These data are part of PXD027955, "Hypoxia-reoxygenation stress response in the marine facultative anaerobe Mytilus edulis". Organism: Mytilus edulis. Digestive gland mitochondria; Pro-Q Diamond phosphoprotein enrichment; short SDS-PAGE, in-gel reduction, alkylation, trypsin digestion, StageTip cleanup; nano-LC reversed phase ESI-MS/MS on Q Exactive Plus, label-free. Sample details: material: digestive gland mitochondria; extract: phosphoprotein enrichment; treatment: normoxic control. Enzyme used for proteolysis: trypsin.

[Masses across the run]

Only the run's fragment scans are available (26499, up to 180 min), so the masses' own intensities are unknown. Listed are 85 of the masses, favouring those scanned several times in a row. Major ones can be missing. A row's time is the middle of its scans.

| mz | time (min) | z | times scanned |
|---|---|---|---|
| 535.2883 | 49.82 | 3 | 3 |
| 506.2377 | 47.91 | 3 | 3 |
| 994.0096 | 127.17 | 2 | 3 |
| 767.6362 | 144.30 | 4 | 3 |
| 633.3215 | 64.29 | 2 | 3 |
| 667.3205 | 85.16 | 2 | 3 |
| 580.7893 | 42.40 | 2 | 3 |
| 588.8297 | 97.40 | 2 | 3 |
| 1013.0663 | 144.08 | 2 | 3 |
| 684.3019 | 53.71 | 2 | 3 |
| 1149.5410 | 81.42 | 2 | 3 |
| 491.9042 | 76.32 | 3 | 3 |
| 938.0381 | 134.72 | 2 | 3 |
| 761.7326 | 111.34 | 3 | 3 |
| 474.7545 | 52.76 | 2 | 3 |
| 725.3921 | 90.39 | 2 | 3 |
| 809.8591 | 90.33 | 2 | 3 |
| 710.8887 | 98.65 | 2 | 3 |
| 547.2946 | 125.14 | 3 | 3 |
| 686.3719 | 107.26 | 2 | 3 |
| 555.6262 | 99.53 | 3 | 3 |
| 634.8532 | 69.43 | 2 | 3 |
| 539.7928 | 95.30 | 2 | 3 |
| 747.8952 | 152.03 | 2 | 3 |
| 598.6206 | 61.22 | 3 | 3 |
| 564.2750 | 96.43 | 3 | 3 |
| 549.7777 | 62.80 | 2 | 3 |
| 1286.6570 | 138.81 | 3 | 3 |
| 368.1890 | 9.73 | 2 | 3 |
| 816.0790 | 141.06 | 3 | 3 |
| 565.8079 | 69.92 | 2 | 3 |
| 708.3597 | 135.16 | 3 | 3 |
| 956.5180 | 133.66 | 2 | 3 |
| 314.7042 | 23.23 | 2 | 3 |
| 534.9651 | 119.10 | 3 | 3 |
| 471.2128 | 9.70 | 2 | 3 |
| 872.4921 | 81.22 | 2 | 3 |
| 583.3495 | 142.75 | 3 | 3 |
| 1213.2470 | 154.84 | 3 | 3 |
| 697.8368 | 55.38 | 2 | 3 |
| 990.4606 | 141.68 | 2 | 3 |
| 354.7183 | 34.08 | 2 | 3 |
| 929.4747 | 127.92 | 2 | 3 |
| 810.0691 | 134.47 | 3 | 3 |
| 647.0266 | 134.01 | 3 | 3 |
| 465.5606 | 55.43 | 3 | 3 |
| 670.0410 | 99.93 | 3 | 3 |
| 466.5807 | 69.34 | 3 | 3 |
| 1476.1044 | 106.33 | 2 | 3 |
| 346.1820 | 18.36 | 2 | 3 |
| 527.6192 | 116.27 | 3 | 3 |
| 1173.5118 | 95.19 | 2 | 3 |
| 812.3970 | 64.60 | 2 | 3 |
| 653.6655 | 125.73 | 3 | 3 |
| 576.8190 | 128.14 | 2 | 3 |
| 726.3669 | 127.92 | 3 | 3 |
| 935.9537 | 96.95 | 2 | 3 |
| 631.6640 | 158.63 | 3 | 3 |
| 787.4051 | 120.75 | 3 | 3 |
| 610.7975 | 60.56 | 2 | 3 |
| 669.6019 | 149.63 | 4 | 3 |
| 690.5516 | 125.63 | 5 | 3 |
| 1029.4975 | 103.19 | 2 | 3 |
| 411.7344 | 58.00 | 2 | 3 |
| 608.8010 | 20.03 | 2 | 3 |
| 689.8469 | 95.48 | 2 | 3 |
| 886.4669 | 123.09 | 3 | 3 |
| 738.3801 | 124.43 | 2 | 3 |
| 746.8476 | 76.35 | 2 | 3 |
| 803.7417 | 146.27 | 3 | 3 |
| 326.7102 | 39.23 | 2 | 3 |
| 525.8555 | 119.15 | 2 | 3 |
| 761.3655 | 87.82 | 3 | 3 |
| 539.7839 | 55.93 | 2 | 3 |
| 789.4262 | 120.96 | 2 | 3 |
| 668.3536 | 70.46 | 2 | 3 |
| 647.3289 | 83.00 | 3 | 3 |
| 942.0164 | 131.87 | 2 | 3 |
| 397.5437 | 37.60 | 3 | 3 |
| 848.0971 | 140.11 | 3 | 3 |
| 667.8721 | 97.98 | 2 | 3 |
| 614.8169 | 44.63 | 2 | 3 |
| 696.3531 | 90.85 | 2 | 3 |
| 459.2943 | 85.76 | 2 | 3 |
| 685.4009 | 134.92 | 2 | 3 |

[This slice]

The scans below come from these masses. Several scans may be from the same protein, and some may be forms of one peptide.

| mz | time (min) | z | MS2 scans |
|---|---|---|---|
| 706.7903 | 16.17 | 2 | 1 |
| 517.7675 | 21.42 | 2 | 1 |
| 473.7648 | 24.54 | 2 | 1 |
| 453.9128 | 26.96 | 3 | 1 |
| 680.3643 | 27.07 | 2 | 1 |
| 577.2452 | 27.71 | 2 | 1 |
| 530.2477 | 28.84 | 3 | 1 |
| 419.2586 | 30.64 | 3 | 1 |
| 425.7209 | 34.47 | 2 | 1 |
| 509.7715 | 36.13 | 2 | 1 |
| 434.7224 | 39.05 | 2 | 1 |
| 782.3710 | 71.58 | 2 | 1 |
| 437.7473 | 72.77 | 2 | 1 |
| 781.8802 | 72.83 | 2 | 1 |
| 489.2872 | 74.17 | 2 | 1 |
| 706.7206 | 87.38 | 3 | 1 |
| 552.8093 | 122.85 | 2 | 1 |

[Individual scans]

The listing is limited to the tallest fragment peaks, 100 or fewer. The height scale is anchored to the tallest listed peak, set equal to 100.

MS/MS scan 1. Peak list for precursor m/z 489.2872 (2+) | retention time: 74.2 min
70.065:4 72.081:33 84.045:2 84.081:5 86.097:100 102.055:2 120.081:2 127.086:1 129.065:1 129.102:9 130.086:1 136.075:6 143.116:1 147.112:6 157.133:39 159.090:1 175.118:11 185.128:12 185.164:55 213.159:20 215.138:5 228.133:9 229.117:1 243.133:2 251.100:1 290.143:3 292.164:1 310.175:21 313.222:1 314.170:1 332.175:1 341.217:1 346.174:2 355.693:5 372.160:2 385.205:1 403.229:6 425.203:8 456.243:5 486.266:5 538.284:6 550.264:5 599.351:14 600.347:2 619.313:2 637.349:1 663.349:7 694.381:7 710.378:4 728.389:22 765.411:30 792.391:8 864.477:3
Interpreted peaks: 147.112 = y1, 310.175 = y2, 425.203 = y3, 538.284 = y4, 637.349 = y5, 694.381 = y6, 765.411 = y7, 864.477 = y8, 213.159 = b2, 341.217 = b4, 129.102 = y1-H2O, 130.086 = y1-NH3, 292.164 = y2-H2O, 185.164 = a2, 313.222 = a4, 129.065 = int. AG, 228.133 = int. VAG, 229.117 = int. LD, 385.205 = int. GVLD, 72.081 = imm V, 84.081 = imm K-NH3, 86.097 = imm L/I, 136.075 = imm Y
Top hit: LVAGVLDYK (near certain)

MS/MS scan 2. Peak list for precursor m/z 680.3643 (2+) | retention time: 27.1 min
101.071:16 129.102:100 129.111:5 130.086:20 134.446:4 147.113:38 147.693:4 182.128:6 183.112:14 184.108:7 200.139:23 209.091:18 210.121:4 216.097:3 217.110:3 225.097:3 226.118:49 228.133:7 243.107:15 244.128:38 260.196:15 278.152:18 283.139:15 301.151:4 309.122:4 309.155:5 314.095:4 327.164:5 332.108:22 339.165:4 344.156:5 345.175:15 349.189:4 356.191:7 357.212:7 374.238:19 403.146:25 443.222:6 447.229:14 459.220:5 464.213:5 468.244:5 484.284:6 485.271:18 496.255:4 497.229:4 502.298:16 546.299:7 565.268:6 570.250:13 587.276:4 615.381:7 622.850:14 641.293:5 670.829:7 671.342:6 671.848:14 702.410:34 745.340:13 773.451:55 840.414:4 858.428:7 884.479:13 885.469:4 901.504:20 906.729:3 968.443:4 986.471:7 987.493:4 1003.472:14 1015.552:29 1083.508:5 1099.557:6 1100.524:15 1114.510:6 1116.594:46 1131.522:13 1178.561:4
Interpreted peaks: 147.113 = y1, 260.196 = y2, 374.238 = y3, 502.298 = y4, 615.381 = y5, 702.410 = y6, 773.451 = y7, 901.504 = y8, 1015.552 = y9, 1116.594 = y10, 622.850 = y11^2, 244.128 = b2, 345.175 = b3, 459.220 = b4, 587.276 = b5, 745.340 = b7, 858.428 = b8, 1100.524 = b10, 129.102 = y1-H2O, 130.086 = y1-NH3, 357.212 = y3-NH3, 484.284 = y4-H2O, 485.271 = y4-NH3, 884.479 = y8-NH3, 1099.557 = y10-NH3, 226.118 = b2-H2O, 327.164 = b3-H2O, 570.250 = b5-NH3, 641.293 = b6-NH3, 840.414 = b8-H2O, 1083.508 = b10-NH3, 671.848 = p-NH3^2, 200.139 = int. NI-CO, 216.097 = int. TN, 228.133 = int. NI, 243.107 = int. NQ, 344.156 = int. TNQ, 356.191 = int. IQN, 443.222 = int. SIQN, 101.071 = imm Q
Top hit: DKTNQASIQNIK (near certain)

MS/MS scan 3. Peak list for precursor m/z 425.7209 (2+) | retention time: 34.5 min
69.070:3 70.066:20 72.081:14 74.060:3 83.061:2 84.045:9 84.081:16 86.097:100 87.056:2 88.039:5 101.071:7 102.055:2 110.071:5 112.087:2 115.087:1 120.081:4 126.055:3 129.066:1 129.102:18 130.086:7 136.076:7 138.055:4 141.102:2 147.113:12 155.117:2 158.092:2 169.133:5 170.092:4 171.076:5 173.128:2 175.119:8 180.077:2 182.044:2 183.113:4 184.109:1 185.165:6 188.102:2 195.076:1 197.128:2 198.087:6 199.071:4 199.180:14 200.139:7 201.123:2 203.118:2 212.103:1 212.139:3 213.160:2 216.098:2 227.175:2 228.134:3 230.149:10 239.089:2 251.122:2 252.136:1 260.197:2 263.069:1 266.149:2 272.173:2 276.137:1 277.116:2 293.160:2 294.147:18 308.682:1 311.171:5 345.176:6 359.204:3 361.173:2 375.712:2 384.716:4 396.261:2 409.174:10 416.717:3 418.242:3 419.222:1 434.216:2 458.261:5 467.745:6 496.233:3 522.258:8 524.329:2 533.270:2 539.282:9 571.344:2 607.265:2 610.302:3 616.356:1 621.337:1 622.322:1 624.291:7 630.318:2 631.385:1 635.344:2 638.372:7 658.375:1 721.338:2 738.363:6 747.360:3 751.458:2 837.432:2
Interpreted peaks: 147.113 = y1, 294.147 = y2, 409.174 = y3, 522.258 = y4, 635.344 = y5, 216.098 = b2, 129.102 = y1-H2O, 130.086 = y1-NH3, 230.149 = y2-CH4SO, 276.137 = y2-H2O, 345.176 = y3-CH4SO, 458.261 = y4-CH4SO, 571.344 = y5-CH4SO, 658.375 = y6-CH4SO, 198.087 = b2-H2O, 199.071 = b2-NH3, 311.171 = b3-H2O, 539.282 = b5-H2O, 101.071 = a1, 188.102 = a2, 416.717 = p-H2O^2, 84.045 = imm Q-NH3, 84.081 = imm K-NH3, 86.097 = imm L/I, 88.039 = imm D
Top hit: QSLIDM[Oxidation]K (near certain)

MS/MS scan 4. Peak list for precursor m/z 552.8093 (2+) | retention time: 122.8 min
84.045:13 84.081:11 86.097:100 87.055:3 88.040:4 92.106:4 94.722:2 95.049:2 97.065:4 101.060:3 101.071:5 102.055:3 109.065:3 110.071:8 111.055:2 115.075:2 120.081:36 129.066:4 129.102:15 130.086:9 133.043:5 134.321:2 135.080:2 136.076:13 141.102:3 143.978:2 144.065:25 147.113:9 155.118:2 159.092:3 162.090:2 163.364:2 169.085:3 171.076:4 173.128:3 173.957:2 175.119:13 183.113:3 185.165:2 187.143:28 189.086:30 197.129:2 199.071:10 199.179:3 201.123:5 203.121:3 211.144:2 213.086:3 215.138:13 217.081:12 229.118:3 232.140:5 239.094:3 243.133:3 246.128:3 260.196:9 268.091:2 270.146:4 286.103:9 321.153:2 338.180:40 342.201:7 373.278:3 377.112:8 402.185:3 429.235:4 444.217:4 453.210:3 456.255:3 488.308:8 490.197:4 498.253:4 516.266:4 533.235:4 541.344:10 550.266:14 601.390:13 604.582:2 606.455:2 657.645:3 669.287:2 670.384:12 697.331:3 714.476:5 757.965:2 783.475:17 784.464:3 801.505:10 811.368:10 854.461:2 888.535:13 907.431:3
Interpreted peaks: 147.113 = y1, 260.196 = y2, 373.278 = y3, 488.308 = y4, 601.390 = y5, 714.476 = y6, 801.505 = y7, 888.535 = y8, 217.081 = b2, 129.102 = y1-H2O, 130.086 = y1-NH3, 199.071 = b2-H2O, 286.103 = b3-H2O, 88.040 = a1, 189.086 = a2, 342.201 = int. LLD, 429.235 = int. SLLD, 84.081 = imm K-NH3, 86.097 = imm L/I
Top hit: DTSSLLDIIK (near certain)

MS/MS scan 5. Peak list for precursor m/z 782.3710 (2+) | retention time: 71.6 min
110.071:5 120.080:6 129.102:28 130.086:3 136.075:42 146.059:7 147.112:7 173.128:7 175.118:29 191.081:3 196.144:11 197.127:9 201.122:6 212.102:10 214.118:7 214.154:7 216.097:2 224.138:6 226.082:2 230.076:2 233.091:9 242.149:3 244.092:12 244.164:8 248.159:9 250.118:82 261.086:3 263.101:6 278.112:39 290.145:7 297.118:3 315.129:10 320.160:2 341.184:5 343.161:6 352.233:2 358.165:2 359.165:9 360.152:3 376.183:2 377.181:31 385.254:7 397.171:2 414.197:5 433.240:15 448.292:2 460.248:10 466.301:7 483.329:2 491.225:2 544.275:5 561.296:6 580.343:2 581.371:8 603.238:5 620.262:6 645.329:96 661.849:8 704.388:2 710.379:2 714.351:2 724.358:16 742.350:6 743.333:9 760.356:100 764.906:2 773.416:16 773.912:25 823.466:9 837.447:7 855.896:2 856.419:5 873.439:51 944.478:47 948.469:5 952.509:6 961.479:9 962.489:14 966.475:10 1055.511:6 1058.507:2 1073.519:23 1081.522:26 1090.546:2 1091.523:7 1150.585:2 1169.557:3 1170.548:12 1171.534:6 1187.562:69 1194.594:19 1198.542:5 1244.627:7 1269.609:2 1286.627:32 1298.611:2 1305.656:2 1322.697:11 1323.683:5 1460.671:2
Interpreted peaks: 175.118 = y1, 290.145 = y2, 460.248 = y4, 645.329 = y6, 760.356 = y7, 873.439 = y8, 944.478 = y9, 1073.519 = y10, 1187.562 = y11, 1286.627 = y12, 278.112 = b2, 377.181 = b3, 491.225 = b4, 620.262 = b5, 742.350 = y7-H2O, 743.333 = y7-NH3, 856.419 = y8-NH3, 1055.511 = y10-H2O, 1169.557 = y11-H2O, 1269.609 = y12-NH3, 261.086 = b2-NH3, 360.152 = b3-NH3, 603.238 = b5-NH3, 250.118 = a2, 214.118 = int. VN, 216.097 = int. NE-CO, 226.082 = int. NE-H2O, 244.092 = int. NE, 297.118 = int. NEA-H2O, 315.129 = int. NEA, 343.161 = int. VNE, 414.197 = int. VNEA, 136.075 = imm Y
Top hit: NYVNEAIN[Deamidated]GQGIDR (near certain)

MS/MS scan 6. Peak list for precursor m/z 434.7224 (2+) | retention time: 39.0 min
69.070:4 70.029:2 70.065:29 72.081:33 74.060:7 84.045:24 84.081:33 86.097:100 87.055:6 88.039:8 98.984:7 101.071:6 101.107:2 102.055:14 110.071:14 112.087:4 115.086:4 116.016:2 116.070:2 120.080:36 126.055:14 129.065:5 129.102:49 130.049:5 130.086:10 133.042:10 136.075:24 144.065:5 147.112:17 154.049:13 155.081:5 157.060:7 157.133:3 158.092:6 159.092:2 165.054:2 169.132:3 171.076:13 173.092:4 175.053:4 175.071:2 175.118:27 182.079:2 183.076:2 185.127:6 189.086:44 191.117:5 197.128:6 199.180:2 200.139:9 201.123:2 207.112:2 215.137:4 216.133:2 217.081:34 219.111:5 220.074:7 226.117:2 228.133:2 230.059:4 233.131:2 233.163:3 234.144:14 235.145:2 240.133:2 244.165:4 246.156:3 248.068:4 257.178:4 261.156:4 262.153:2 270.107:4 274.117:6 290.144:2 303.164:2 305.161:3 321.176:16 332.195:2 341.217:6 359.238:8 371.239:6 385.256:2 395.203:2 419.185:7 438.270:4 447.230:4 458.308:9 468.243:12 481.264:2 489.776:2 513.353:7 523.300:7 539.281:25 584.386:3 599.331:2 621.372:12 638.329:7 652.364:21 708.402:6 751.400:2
Interpreted peaks: 147.112 = y1, 234.144 = y2, 321.176 = y3, 468.243 = y4, 539.281 = y5, 652.364 = y6, 217.081 = b2, 129.102 = y1-H2O, 130.086 = y1-NH3, 216.133 = y2-H2O, 303.164 = y3-H2O, 189.086 = a2, 332.195 = int. IAF, 84.045 = imm E-H2O, 84.081 = imm K-NH3, 86.097 = imm L/I, 101.107 = imm K, 102.055 = imm E, 120.080 = imm F
Top hit: SEIAFSSK (near certain)

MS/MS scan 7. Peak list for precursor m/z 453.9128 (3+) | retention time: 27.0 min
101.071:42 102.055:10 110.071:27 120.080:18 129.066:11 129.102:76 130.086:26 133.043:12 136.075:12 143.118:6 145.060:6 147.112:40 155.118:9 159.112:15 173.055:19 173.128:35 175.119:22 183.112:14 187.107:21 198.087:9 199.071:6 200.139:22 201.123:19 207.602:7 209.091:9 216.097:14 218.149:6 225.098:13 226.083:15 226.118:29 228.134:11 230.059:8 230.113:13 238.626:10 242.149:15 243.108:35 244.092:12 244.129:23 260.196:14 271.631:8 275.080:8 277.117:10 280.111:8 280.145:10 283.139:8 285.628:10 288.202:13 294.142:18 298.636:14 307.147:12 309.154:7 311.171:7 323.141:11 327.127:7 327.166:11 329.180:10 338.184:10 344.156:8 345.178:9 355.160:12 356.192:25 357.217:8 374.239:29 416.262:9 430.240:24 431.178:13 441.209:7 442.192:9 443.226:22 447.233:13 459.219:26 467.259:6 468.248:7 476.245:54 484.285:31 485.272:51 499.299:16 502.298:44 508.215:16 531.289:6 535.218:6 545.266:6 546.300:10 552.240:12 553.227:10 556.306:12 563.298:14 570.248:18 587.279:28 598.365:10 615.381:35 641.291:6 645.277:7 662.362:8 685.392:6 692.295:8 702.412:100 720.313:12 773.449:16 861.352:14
Same neutral mass as scan 2, in a different charge state and at about the same time. Shared peaks include that scan's b5, y1, y2, y3, y4, y5, y6 and y7.
Interpreted peaks: 147.112 = y1, 260.196 = y2, 374.239 = y3, 502.298 = y4, 615.381 = y5, 702.412 = y6, 773.449 = y7, 244.129 = b2, 345.178 = b3, 459.219 = b4, 230.113 = b4^2, 587.279 = b5, 294.142 = b5^2, 129.102 = y1-H2O, 130.086 = y1-NH3, 357.217 = y3-NH3, 484.285 = y4-H2O, 485.272 = y4-NH3, 685.392 = y6-NH3, 226.118 = b2-H2O, 327.166 = b3-H2O, 441.209 = b4-H2O, 442.192 = b4-NH3, 570.248 = b5-NH3, 285.628 = b5-NH3^2, 641.291 = b6-NH3, 311.171 = int. SIQ-H2O, 329.180 = int. SIQ, 344.156 = int. TNQ, 356.192 = int. IQN, 443.226 = int. SIQN, 101.071 = imm Q
Top hit: DKTNQASIQNIK (near certain)

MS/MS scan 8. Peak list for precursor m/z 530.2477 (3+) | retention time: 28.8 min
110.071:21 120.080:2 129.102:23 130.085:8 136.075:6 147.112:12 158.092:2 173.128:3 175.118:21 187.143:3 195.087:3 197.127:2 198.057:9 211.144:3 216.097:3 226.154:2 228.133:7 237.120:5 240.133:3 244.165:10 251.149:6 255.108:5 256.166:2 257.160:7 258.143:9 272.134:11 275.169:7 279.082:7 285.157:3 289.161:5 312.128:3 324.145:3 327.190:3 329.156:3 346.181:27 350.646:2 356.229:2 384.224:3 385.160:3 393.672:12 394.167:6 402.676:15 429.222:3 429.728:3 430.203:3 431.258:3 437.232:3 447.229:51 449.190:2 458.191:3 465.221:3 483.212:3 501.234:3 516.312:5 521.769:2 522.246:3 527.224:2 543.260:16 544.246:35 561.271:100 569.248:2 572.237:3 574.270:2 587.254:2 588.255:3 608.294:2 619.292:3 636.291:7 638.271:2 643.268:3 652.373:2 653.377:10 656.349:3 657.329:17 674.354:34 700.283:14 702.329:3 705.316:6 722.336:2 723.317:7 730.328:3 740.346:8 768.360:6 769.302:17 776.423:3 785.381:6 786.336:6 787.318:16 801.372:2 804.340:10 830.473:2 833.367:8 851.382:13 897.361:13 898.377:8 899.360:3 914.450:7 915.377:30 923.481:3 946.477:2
Interpreted peaks: 175.118 = y1, 289.161 = y2, 346.181 = y3, 447.229 = y4, 561.271 = y5, 674.354 = y6, 279.082 = b2, 643.268 = b6, 700.283 = b7, 350.646 = b7^2, 787.318 = b8, 394.167 = b8^2, 915.377 = b9, 458.191 = b9^2, 158.092 = y1-NH3, 272.134 = y2-NH3, 329.156 = y3-NH3, 429.222 = y4-H2O, 430.203 = y4-NH3, 543.260 = y5-H2O, 544.246 = y5-NH3, 656.349 = y6-H2O, 657.329 = y6-NH3, 785.381 = y7-NH3, 465.221 = y9-NH3^2, 522.246 = y11-NH3^2, 636.291 = b7-CH4SO, 723.317 = b8-CH4SO, 769.302 = b8-H2O, 385.160 = b8-H2O^2, 851.382 = b9-CH4SO, 897.361 = b9-H2O, 449.190 = b9-H2O^2, 195.087 = int. HG, 216.097 = int. SQ, 228.133 = int. LN, 251.149 = int. LH, 110.071 = imm H
Top hit: MM[Oxidation]LHGGGSQLNTGNR (toss-up); M[Oxidation]MLHGGGSQLNTGNR (toss-up)

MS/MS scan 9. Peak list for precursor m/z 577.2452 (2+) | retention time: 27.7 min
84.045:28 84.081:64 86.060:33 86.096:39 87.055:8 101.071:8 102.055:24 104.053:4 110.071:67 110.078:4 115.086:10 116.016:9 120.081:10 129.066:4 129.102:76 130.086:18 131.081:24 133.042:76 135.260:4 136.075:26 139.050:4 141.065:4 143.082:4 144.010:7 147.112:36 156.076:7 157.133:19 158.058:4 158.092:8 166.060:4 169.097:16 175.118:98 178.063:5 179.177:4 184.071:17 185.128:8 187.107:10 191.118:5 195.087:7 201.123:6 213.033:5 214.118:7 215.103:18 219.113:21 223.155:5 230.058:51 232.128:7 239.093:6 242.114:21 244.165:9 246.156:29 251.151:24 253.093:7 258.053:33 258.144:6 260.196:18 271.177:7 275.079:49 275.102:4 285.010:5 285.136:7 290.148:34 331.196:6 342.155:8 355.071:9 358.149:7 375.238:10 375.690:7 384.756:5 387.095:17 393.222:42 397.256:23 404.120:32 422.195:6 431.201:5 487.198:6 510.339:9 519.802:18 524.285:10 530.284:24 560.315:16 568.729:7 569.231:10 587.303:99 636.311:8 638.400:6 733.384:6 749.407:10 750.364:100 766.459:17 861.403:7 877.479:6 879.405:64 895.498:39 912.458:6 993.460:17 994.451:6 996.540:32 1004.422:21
Interpreted peaks: 175.118 = y1, 246.156 = y2, 393.222 = y3, 530.284 = y4, 587.303 = y5, 750.364 = y6, 375.690 = y6^2, 879.405 = y7, 993.460 = y8, 275.079 = b2, 404.120 = b3, 158.092 = y1-NH3, 861.403 = y7-H2O, 431.201 = y7-H2O^2, 258.053 = b2-NH3, 387.095 = b3-NH3, 133.042 = a1, 568.729 = p-NH3^2, 191.118 = int. FA-CO, 195.087 = int. GH, 219.113 = int. FA, 285.136 = int. HF, 342.155 = int. GHF, 358.149 = int. YGH, 84.045 = imm E-H2O, 87.055 = imm N, 102.055 = imm E, 110.071 = imm H, 120.081 = imm F, 136.075 = imm Y
Top hit: C[Carbamidomethyl]NEYGHFAR (near certain)

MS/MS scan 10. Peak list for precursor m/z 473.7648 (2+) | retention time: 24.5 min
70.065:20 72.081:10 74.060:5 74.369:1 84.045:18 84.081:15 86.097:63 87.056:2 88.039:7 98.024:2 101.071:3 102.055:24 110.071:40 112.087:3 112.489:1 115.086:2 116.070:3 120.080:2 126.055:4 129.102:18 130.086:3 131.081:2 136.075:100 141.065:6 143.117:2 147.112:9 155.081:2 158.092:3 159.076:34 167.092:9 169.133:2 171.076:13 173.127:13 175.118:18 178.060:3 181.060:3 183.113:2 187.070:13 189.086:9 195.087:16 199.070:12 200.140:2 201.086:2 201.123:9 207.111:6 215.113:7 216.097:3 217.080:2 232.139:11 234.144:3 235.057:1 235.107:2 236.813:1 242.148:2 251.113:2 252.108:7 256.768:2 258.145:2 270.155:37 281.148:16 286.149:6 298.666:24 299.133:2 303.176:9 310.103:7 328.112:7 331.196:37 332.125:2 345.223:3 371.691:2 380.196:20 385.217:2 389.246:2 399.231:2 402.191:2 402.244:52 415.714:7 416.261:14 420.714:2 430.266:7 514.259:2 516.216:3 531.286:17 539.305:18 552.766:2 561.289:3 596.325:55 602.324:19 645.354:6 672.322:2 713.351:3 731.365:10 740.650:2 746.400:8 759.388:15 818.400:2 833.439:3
Interpreted peaks: 147.112 = y1, 234.144 = y2, 331.196 = y3, 430.266 = y4, 645.354 = y6, 746.400 = y7, 833.439 = y8, 201.123 = b2, 129.102 = y1-H2O, 130.086 = y1-NH3, 183.113 = b2-H2O, 173.127 = a2, 70.065 = imm P, 72.081 = imm V, 74.060 = imm T, 84.045 = imm Q-NH3, 84.081 = imm K-NH3, 86.097 = imm L/I, 101.071 = imm Q
Top hit: LSTSQVPSK (near certain)
Probable co-eluting peptide: ESEADLQR (2+), giving 175.118 = y1, 217.080 = b2, 303.176 = y2, 416.261 = y3, 531.286 = y4, 602.324 = y5, 731.365 = y6, 818.400 = y7

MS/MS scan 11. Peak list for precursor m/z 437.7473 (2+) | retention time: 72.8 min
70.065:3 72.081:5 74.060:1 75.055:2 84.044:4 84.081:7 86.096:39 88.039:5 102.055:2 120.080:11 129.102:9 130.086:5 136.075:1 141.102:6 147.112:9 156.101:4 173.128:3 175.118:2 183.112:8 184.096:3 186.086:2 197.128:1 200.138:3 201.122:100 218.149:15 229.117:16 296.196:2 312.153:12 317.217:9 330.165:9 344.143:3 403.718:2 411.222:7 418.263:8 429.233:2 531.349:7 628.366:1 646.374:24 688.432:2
Interpreted peaks: 147.112 = y1, 218.149 = y2, 317.217 = y3, 418.263 = y4, 531.349 = y5, 646.374 = y6, 229.117 = b2, 344.143 = b3, 129.102 = y1-H2O, 130.086 = y1-NH3, 200.138 = y2-H2O, 628.366 = y6-H2O, 88.039 = a1, 201.122 = a2, 429.233 = p-NH3^2, 312.153 = int. DLT-H2O, 330.165 = int. DLT, 72.081 = imm V, 74.060 = imm T, 84.081 = imm K-NH3, 86.096 = imm L/I
Top hit: DLDLTVAK (near certain)

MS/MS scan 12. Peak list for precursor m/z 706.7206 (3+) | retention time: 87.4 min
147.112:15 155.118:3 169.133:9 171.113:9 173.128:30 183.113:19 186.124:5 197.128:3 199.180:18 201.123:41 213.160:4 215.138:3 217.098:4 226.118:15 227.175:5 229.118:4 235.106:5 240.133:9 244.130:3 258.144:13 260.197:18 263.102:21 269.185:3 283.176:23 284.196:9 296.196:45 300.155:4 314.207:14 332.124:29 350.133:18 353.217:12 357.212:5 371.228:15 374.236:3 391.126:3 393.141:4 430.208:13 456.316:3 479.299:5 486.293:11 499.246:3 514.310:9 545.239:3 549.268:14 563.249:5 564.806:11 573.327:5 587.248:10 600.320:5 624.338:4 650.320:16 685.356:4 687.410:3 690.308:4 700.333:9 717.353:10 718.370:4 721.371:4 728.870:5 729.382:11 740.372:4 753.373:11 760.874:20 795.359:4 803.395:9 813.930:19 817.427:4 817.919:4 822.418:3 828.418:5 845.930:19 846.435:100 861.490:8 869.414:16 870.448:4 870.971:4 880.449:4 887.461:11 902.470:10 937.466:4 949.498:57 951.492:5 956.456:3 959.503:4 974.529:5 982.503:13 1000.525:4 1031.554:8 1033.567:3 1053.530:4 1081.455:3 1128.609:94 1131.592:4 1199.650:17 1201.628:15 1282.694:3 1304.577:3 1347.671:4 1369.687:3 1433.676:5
Interpreted peaks: none
Top hit: no peptide assigned

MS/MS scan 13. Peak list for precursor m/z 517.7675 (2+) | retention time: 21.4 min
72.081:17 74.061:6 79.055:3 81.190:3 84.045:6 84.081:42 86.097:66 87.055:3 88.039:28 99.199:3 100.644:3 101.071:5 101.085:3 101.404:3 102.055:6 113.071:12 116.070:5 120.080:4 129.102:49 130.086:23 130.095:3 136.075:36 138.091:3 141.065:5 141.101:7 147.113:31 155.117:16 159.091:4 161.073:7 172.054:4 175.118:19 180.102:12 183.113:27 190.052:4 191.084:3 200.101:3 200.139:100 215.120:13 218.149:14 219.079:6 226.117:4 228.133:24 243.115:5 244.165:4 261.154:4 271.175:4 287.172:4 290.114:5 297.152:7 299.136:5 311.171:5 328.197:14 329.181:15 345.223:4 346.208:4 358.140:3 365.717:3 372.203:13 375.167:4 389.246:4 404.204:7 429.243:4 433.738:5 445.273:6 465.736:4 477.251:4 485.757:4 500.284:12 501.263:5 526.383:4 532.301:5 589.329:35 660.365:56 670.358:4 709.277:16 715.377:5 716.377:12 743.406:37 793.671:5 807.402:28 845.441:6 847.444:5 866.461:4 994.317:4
Interpreted peaks: 147.113 = y1, 218.149 = y2, 346.208 = y3, 445.273 = y4, 589.329 = y6, 660.365 = y7, 807.402 = y8, 404.204 = y8^2, 228.133 = b2, 375.167 = b3, 129.102 = y1-H2O, 130.086 = y1-NH3, 328.197 = y3-H2O, 329.181 = y3-NH3, 743.406 = y8-CH4SO, 372.203 = y8-CH4SO^2, 311.171 = b3-CH4SO, 358.140 = b3-NH3, 87.055 = a1, 200.139 = a2, 191.084 = int. M[Oxidation]A-CO, 200.101 = int. QA, 219.079 = int. M[Oxidation]A, 72.081 = imm V, 84.045 = imm Q-NH3, 84.081 = imm K-NH3, 86.097 = imm L/I, 101.071 = imm Q
Top hit: NLM[Oxidation]AGSVQAK (near certain)

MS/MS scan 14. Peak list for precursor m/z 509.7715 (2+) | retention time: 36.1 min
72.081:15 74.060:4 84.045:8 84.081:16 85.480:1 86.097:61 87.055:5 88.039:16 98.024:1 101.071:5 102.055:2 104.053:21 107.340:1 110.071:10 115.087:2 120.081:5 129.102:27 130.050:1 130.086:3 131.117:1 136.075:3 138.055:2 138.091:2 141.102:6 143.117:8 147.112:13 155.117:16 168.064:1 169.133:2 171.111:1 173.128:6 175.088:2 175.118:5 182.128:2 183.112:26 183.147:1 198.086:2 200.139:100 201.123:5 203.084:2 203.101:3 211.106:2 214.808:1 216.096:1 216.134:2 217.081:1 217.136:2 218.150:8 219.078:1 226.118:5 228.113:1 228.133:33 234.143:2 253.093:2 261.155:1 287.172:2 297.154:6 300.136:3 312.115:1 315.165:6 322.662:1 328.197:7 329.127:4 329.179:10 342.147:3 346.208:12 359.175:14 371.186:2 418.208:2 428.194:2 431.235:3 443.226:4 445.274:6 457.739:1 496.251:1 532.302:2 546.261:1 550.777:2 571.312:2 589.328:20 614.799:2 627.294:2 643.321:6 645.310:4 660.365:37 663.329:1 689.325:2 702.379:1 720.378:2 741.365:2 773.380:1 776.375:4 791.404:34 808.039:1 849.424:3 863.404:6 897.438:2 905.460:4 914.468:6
Relative to scan 13, this peptide measures about 15.99 Da lighter. The peaks in common include that scan's b2, y1, y2, y3, y4, y6 and y7. Moved by the same mass: scan 13's b3 to 359.175, y8 to 791.404.
Interpreted peaks: 147.112 = y1, 218.150 = y2, 346.208 = y3, 445.274 = y4, 532.302 = y5, 589.328 = y6, 660.365 = y7, 791.404 = y8, 228.133 = b2, 359.175 = b3, 129.102 = y1-H2O, 130.086 = y1-NH3, 201.123 = y2-NH3, 328.197 = y3-H2O, 329.179 = y3-NH3, 211.106 = b2-NH3, 342.147 = b3-NH3, 87.055 = a1, 200.139 = a2, 175.088 = int. MA-CO, 198.086 = int. AGS-H2O, 203.084 = int. MA, 216.096 = int. AGS, 297.154 = int. SVQ-H2O, 315.165 = int. SVQ, 72.081 = imm V, 84.045 = imm Q-NH3, 84.081 = imm K-NH3, 86.097 = imm L/I, 101.071 = imm Q, 104.053 = imm M
Top hit: NLMAGSVQAK (near certain)

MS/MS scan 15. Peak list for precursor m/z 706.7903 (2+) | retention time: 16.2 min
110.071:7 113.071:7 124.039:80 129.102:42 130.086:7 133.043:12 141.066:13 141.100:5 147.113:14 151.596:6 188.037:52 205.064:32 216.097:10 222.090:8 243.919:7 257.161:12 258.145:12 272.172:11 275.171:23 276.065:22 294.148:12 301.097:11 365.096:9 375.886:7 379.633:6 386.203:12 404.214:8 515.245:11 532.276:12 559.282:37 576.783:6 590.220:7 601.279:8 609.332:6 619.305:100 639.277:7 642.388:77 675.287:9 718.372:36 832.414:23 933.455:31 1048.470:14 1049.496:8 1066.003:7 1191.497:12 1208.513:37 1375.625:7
Interpreted peaks: 147.113 = y1, 275.171 = y2, 404.214 = y3, 532.276 = y4, 619.305 = y5, 718.372 = y6, 832.414 = y7, 933.455 = y8, 1208.513 = y10, 205.064 = b2, 365.096 = b3, 129.102 = y1-H2O, 130.086 = y1-NH3, 257.161 = y2-H2O, 258.145 = y2-NH3, 386.203 = y3-H2O, 515.245 = y4-NH3, 1191.497 = y10-NH3, 141.066 = b2-CH4SO, 301.097 = b3-CH4SO, 216.097 = int. TN, 276.065 = int. C[Carbamidomethyl]D, 133.043 = imm C(cam)
Top hit: GM[Oxidation]C[Carbamidomethyl]DTNVSQEQK (near certain)

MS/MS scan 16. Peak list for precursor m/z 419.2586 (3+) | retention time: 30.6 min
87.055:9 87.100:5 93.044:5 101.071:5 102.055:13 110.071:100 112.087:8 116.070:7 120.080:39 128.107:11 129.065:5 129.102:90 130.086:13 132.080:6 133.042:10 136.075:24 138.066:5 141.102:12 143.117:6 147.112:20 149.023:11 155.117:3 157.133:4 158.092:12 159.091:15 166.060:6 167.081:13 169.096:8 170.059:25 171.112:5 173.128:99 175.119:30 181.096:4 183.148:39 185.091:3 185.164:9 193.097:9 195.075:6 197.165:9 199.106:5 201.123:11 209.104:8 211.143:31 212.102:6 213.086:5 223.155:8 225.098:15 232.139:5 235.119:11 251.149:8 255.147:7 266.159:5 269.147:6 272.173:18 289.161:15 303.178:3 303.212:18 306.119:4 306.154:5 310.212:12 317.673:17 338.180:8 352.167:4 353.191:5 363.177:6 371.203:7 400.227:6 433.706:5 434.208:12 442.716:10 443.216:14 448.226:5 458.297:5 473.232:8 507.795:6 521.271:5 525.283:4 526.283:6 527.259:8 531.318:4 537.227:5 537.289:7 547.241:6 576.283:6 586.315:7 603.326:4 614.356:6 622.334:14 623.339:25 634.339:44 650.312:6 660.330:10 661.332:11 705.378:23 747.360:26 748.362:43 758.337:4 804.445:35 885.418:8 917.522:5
Interpreted peaks: 175.119 = y1, 272.173 = y2, 400.227 = y3, 537.289 = y4, 269.147 = y4^2, 634.339 = y5, 317.673 = y5^2, 705.378 = y6, 353.191 = y6^2, 804.445 = y7, 917.522 = y8, 507.795 = y9^2, 158.092 = y1-NH3, 255.147 = y2-NH3, 306.154 = int. APH, 310.212 = int. PIV, 363.177 = int. PHQ, 101.071 = imm Q, 110.071 = imm H, 112.087 = imm R-NH3
Top hit: KLPIVAPHQPR (near certain)

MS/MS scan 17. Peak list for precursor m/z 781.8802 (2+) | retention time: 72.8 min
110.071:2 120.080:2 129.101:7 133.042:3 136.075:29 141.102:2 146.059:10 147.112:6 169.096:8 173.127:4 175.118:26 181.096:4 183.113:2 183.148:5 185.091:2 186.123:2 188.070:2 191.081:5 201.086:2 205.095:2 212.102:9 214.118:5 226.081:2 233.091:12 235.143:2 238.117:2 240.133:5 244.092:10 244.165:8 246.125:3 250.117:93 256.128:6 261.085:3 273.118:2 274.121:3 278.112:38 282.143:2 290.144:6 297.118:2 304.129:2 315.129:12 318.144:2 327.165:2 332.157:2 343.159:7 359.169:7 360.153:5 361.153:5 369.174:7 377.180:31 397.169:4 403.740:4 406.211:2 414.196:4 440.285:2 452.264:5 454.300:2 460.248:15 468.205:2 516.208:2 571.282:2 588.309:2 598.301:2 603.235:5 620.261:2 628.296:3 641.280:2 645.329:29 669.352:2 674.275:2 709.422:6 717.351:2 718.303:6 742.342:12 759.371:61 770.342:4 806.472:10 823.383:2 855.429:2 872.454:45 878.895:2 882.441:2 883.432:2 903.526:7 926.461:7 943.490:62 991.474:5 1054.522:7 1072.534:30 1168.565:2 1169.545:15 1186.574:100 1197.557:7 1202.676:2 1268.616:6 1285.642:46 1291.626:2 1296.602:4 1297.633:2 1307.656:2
Against scan 5, this peptide measures about 0.98 Da lighter. The peaks in common include that scan's b2, b3, b5, y1, y2, y4 and y6. Moved by the same mass: that scan's y7 to 759.371, y8 to 872.454, y9 to 943.490, y10 to 1072.534, y11 to 1186.574.
Interpreted peaks: 175.118 = y1, 290.144 = y2, 460.248 = y4, 588.309 = y5, 645.329 = y6, 759.371 = y7, 872.454 = y8, 943.490 = y9, 1072.534 = y10, 1186.574 = y11, 1285.642 = y12, 278.112 = b2, 377.180 = b3, 620.261 = b5, 273.118 = y2-NH3, 571.282 = y5-NH3, 628.296 = y6-NH3, 742.342 = y7-NH3, 855.429 = y8-NH3, 926.461 = y9-NH3, 1054.522 = y10-H2O, 1168.565 = y11-H2O, 1169.545 = y11-NH3, 1268.616 = y12-NH3, 261.085 = b2-NH3, 359.169 = b3-H2O, 360.153 = b3-NH3, 603.235 = b5-NH3, 674.275 = b6-NH3, 250.117 = a2, 186.123 = int. VN-CO, 201.086 = int. EA, 214.118 = int. VN, 226.081 = int. NE-H2O, 244.092 = int. NE, 297.118 = int. NEA-H2O, 315.129 = int. NEA, 343.159 = int. VNE, 414.196 = int. VNEA, 136.075 = imm Y
Top hit: NYVNEAINGQGIDR (near certain)

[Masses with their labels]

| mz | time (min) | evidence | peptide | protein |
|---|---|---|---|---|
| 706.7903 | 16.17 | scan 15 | GM[Oxidation]C[Carbamidomethyl]DTNVSQEQK | Carnitine O-acetyltransferase (A0A8S3VE65) |
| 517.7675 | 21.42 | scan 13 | NLM[Oxidation]AGSVQAK | Carnitine O-acetyltransferase (A0A8S3VE65) |
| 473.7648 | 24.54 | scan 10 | LSTSQVPSK | Carnitine O-acetyltransferase (A0A8S3VE65) |
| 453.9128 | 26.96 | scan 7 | DKTNQASIQNIK | Carnitine O-acetyltransferase (A0A8S3VE65) |
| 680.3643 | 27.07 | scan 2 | DKTNQASIQNIK | Carnitine O-acetyltransferase (A0A8S3VE65) |
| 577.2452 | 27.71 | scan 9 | C[Carbamidomethyl]NEYGHFAR | Uncharacterized protein (A0A8S3SPZ7) |
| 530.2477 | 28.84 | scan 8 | MM[Oxidation]LHGGGSQLNTGNR (site uncertain) | Carnitine O-acetyltransferase (A0A8S3VE65) |
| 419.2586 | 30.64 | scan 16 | KLPIVAPHQPR | Lipase maturation factor (A0A8S3QCE1) |
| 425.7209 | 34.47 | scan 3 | QSLIDM[Oxidation]K | Carnitine O-acetyltransferase (A0A8S3VE65) |
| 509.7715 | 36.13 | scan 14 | NLMAGSVQAK | Carnitine O-acetyltransferase (A0A8S3VE65) |
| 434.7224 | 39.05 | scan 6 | SEIAFSSK | Lipase maturation factor (A0A8S3QCE1) |
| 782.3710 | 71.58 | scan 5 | NYVNEAIN[Deamidated]GQGIDR | Carnitine O-acetyltransferase (A0A8S3VE65) |
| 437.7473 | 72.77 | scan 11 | DLDLTVAK | Carnitine O-acetyltransferase (A0A8S3VE65) |
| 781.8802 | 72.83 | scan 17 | NYVNEAINGQGIDR | Carnitine O-acetyltransferase (A0A8S3VE65) |
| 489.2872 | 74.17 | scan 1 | LVAGVLDYK | Carnitine O-acetyltransferase (A0A8S3VE65) |
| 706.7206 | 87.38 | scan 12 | unknown | - |
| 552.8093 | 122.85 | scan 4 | DTSSLLDIIK | Lipase maturation factor (A0A8S3QCE1) |

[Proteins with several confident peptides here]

- Scans 1, 2, 3, 5, 7, 8, 10, 11, 13, 14, 15 and 17: 9 peptides of Carnitine O-acetyltransferase (MEDL_67264, A0A8S3VE65). These scans cover residues 90-98, 217-228, 254-268, 353-360, 428-439, 452-465, 498-506 and 556-572 of its 573 residues.
- Scans 4, 6 and 16: 3 peptides of Lipase maturation factor (MEDL_9336, A0A8S3QCE1). These scans cover residues 80-87, 228-238 and 346-355 of its 490 residues.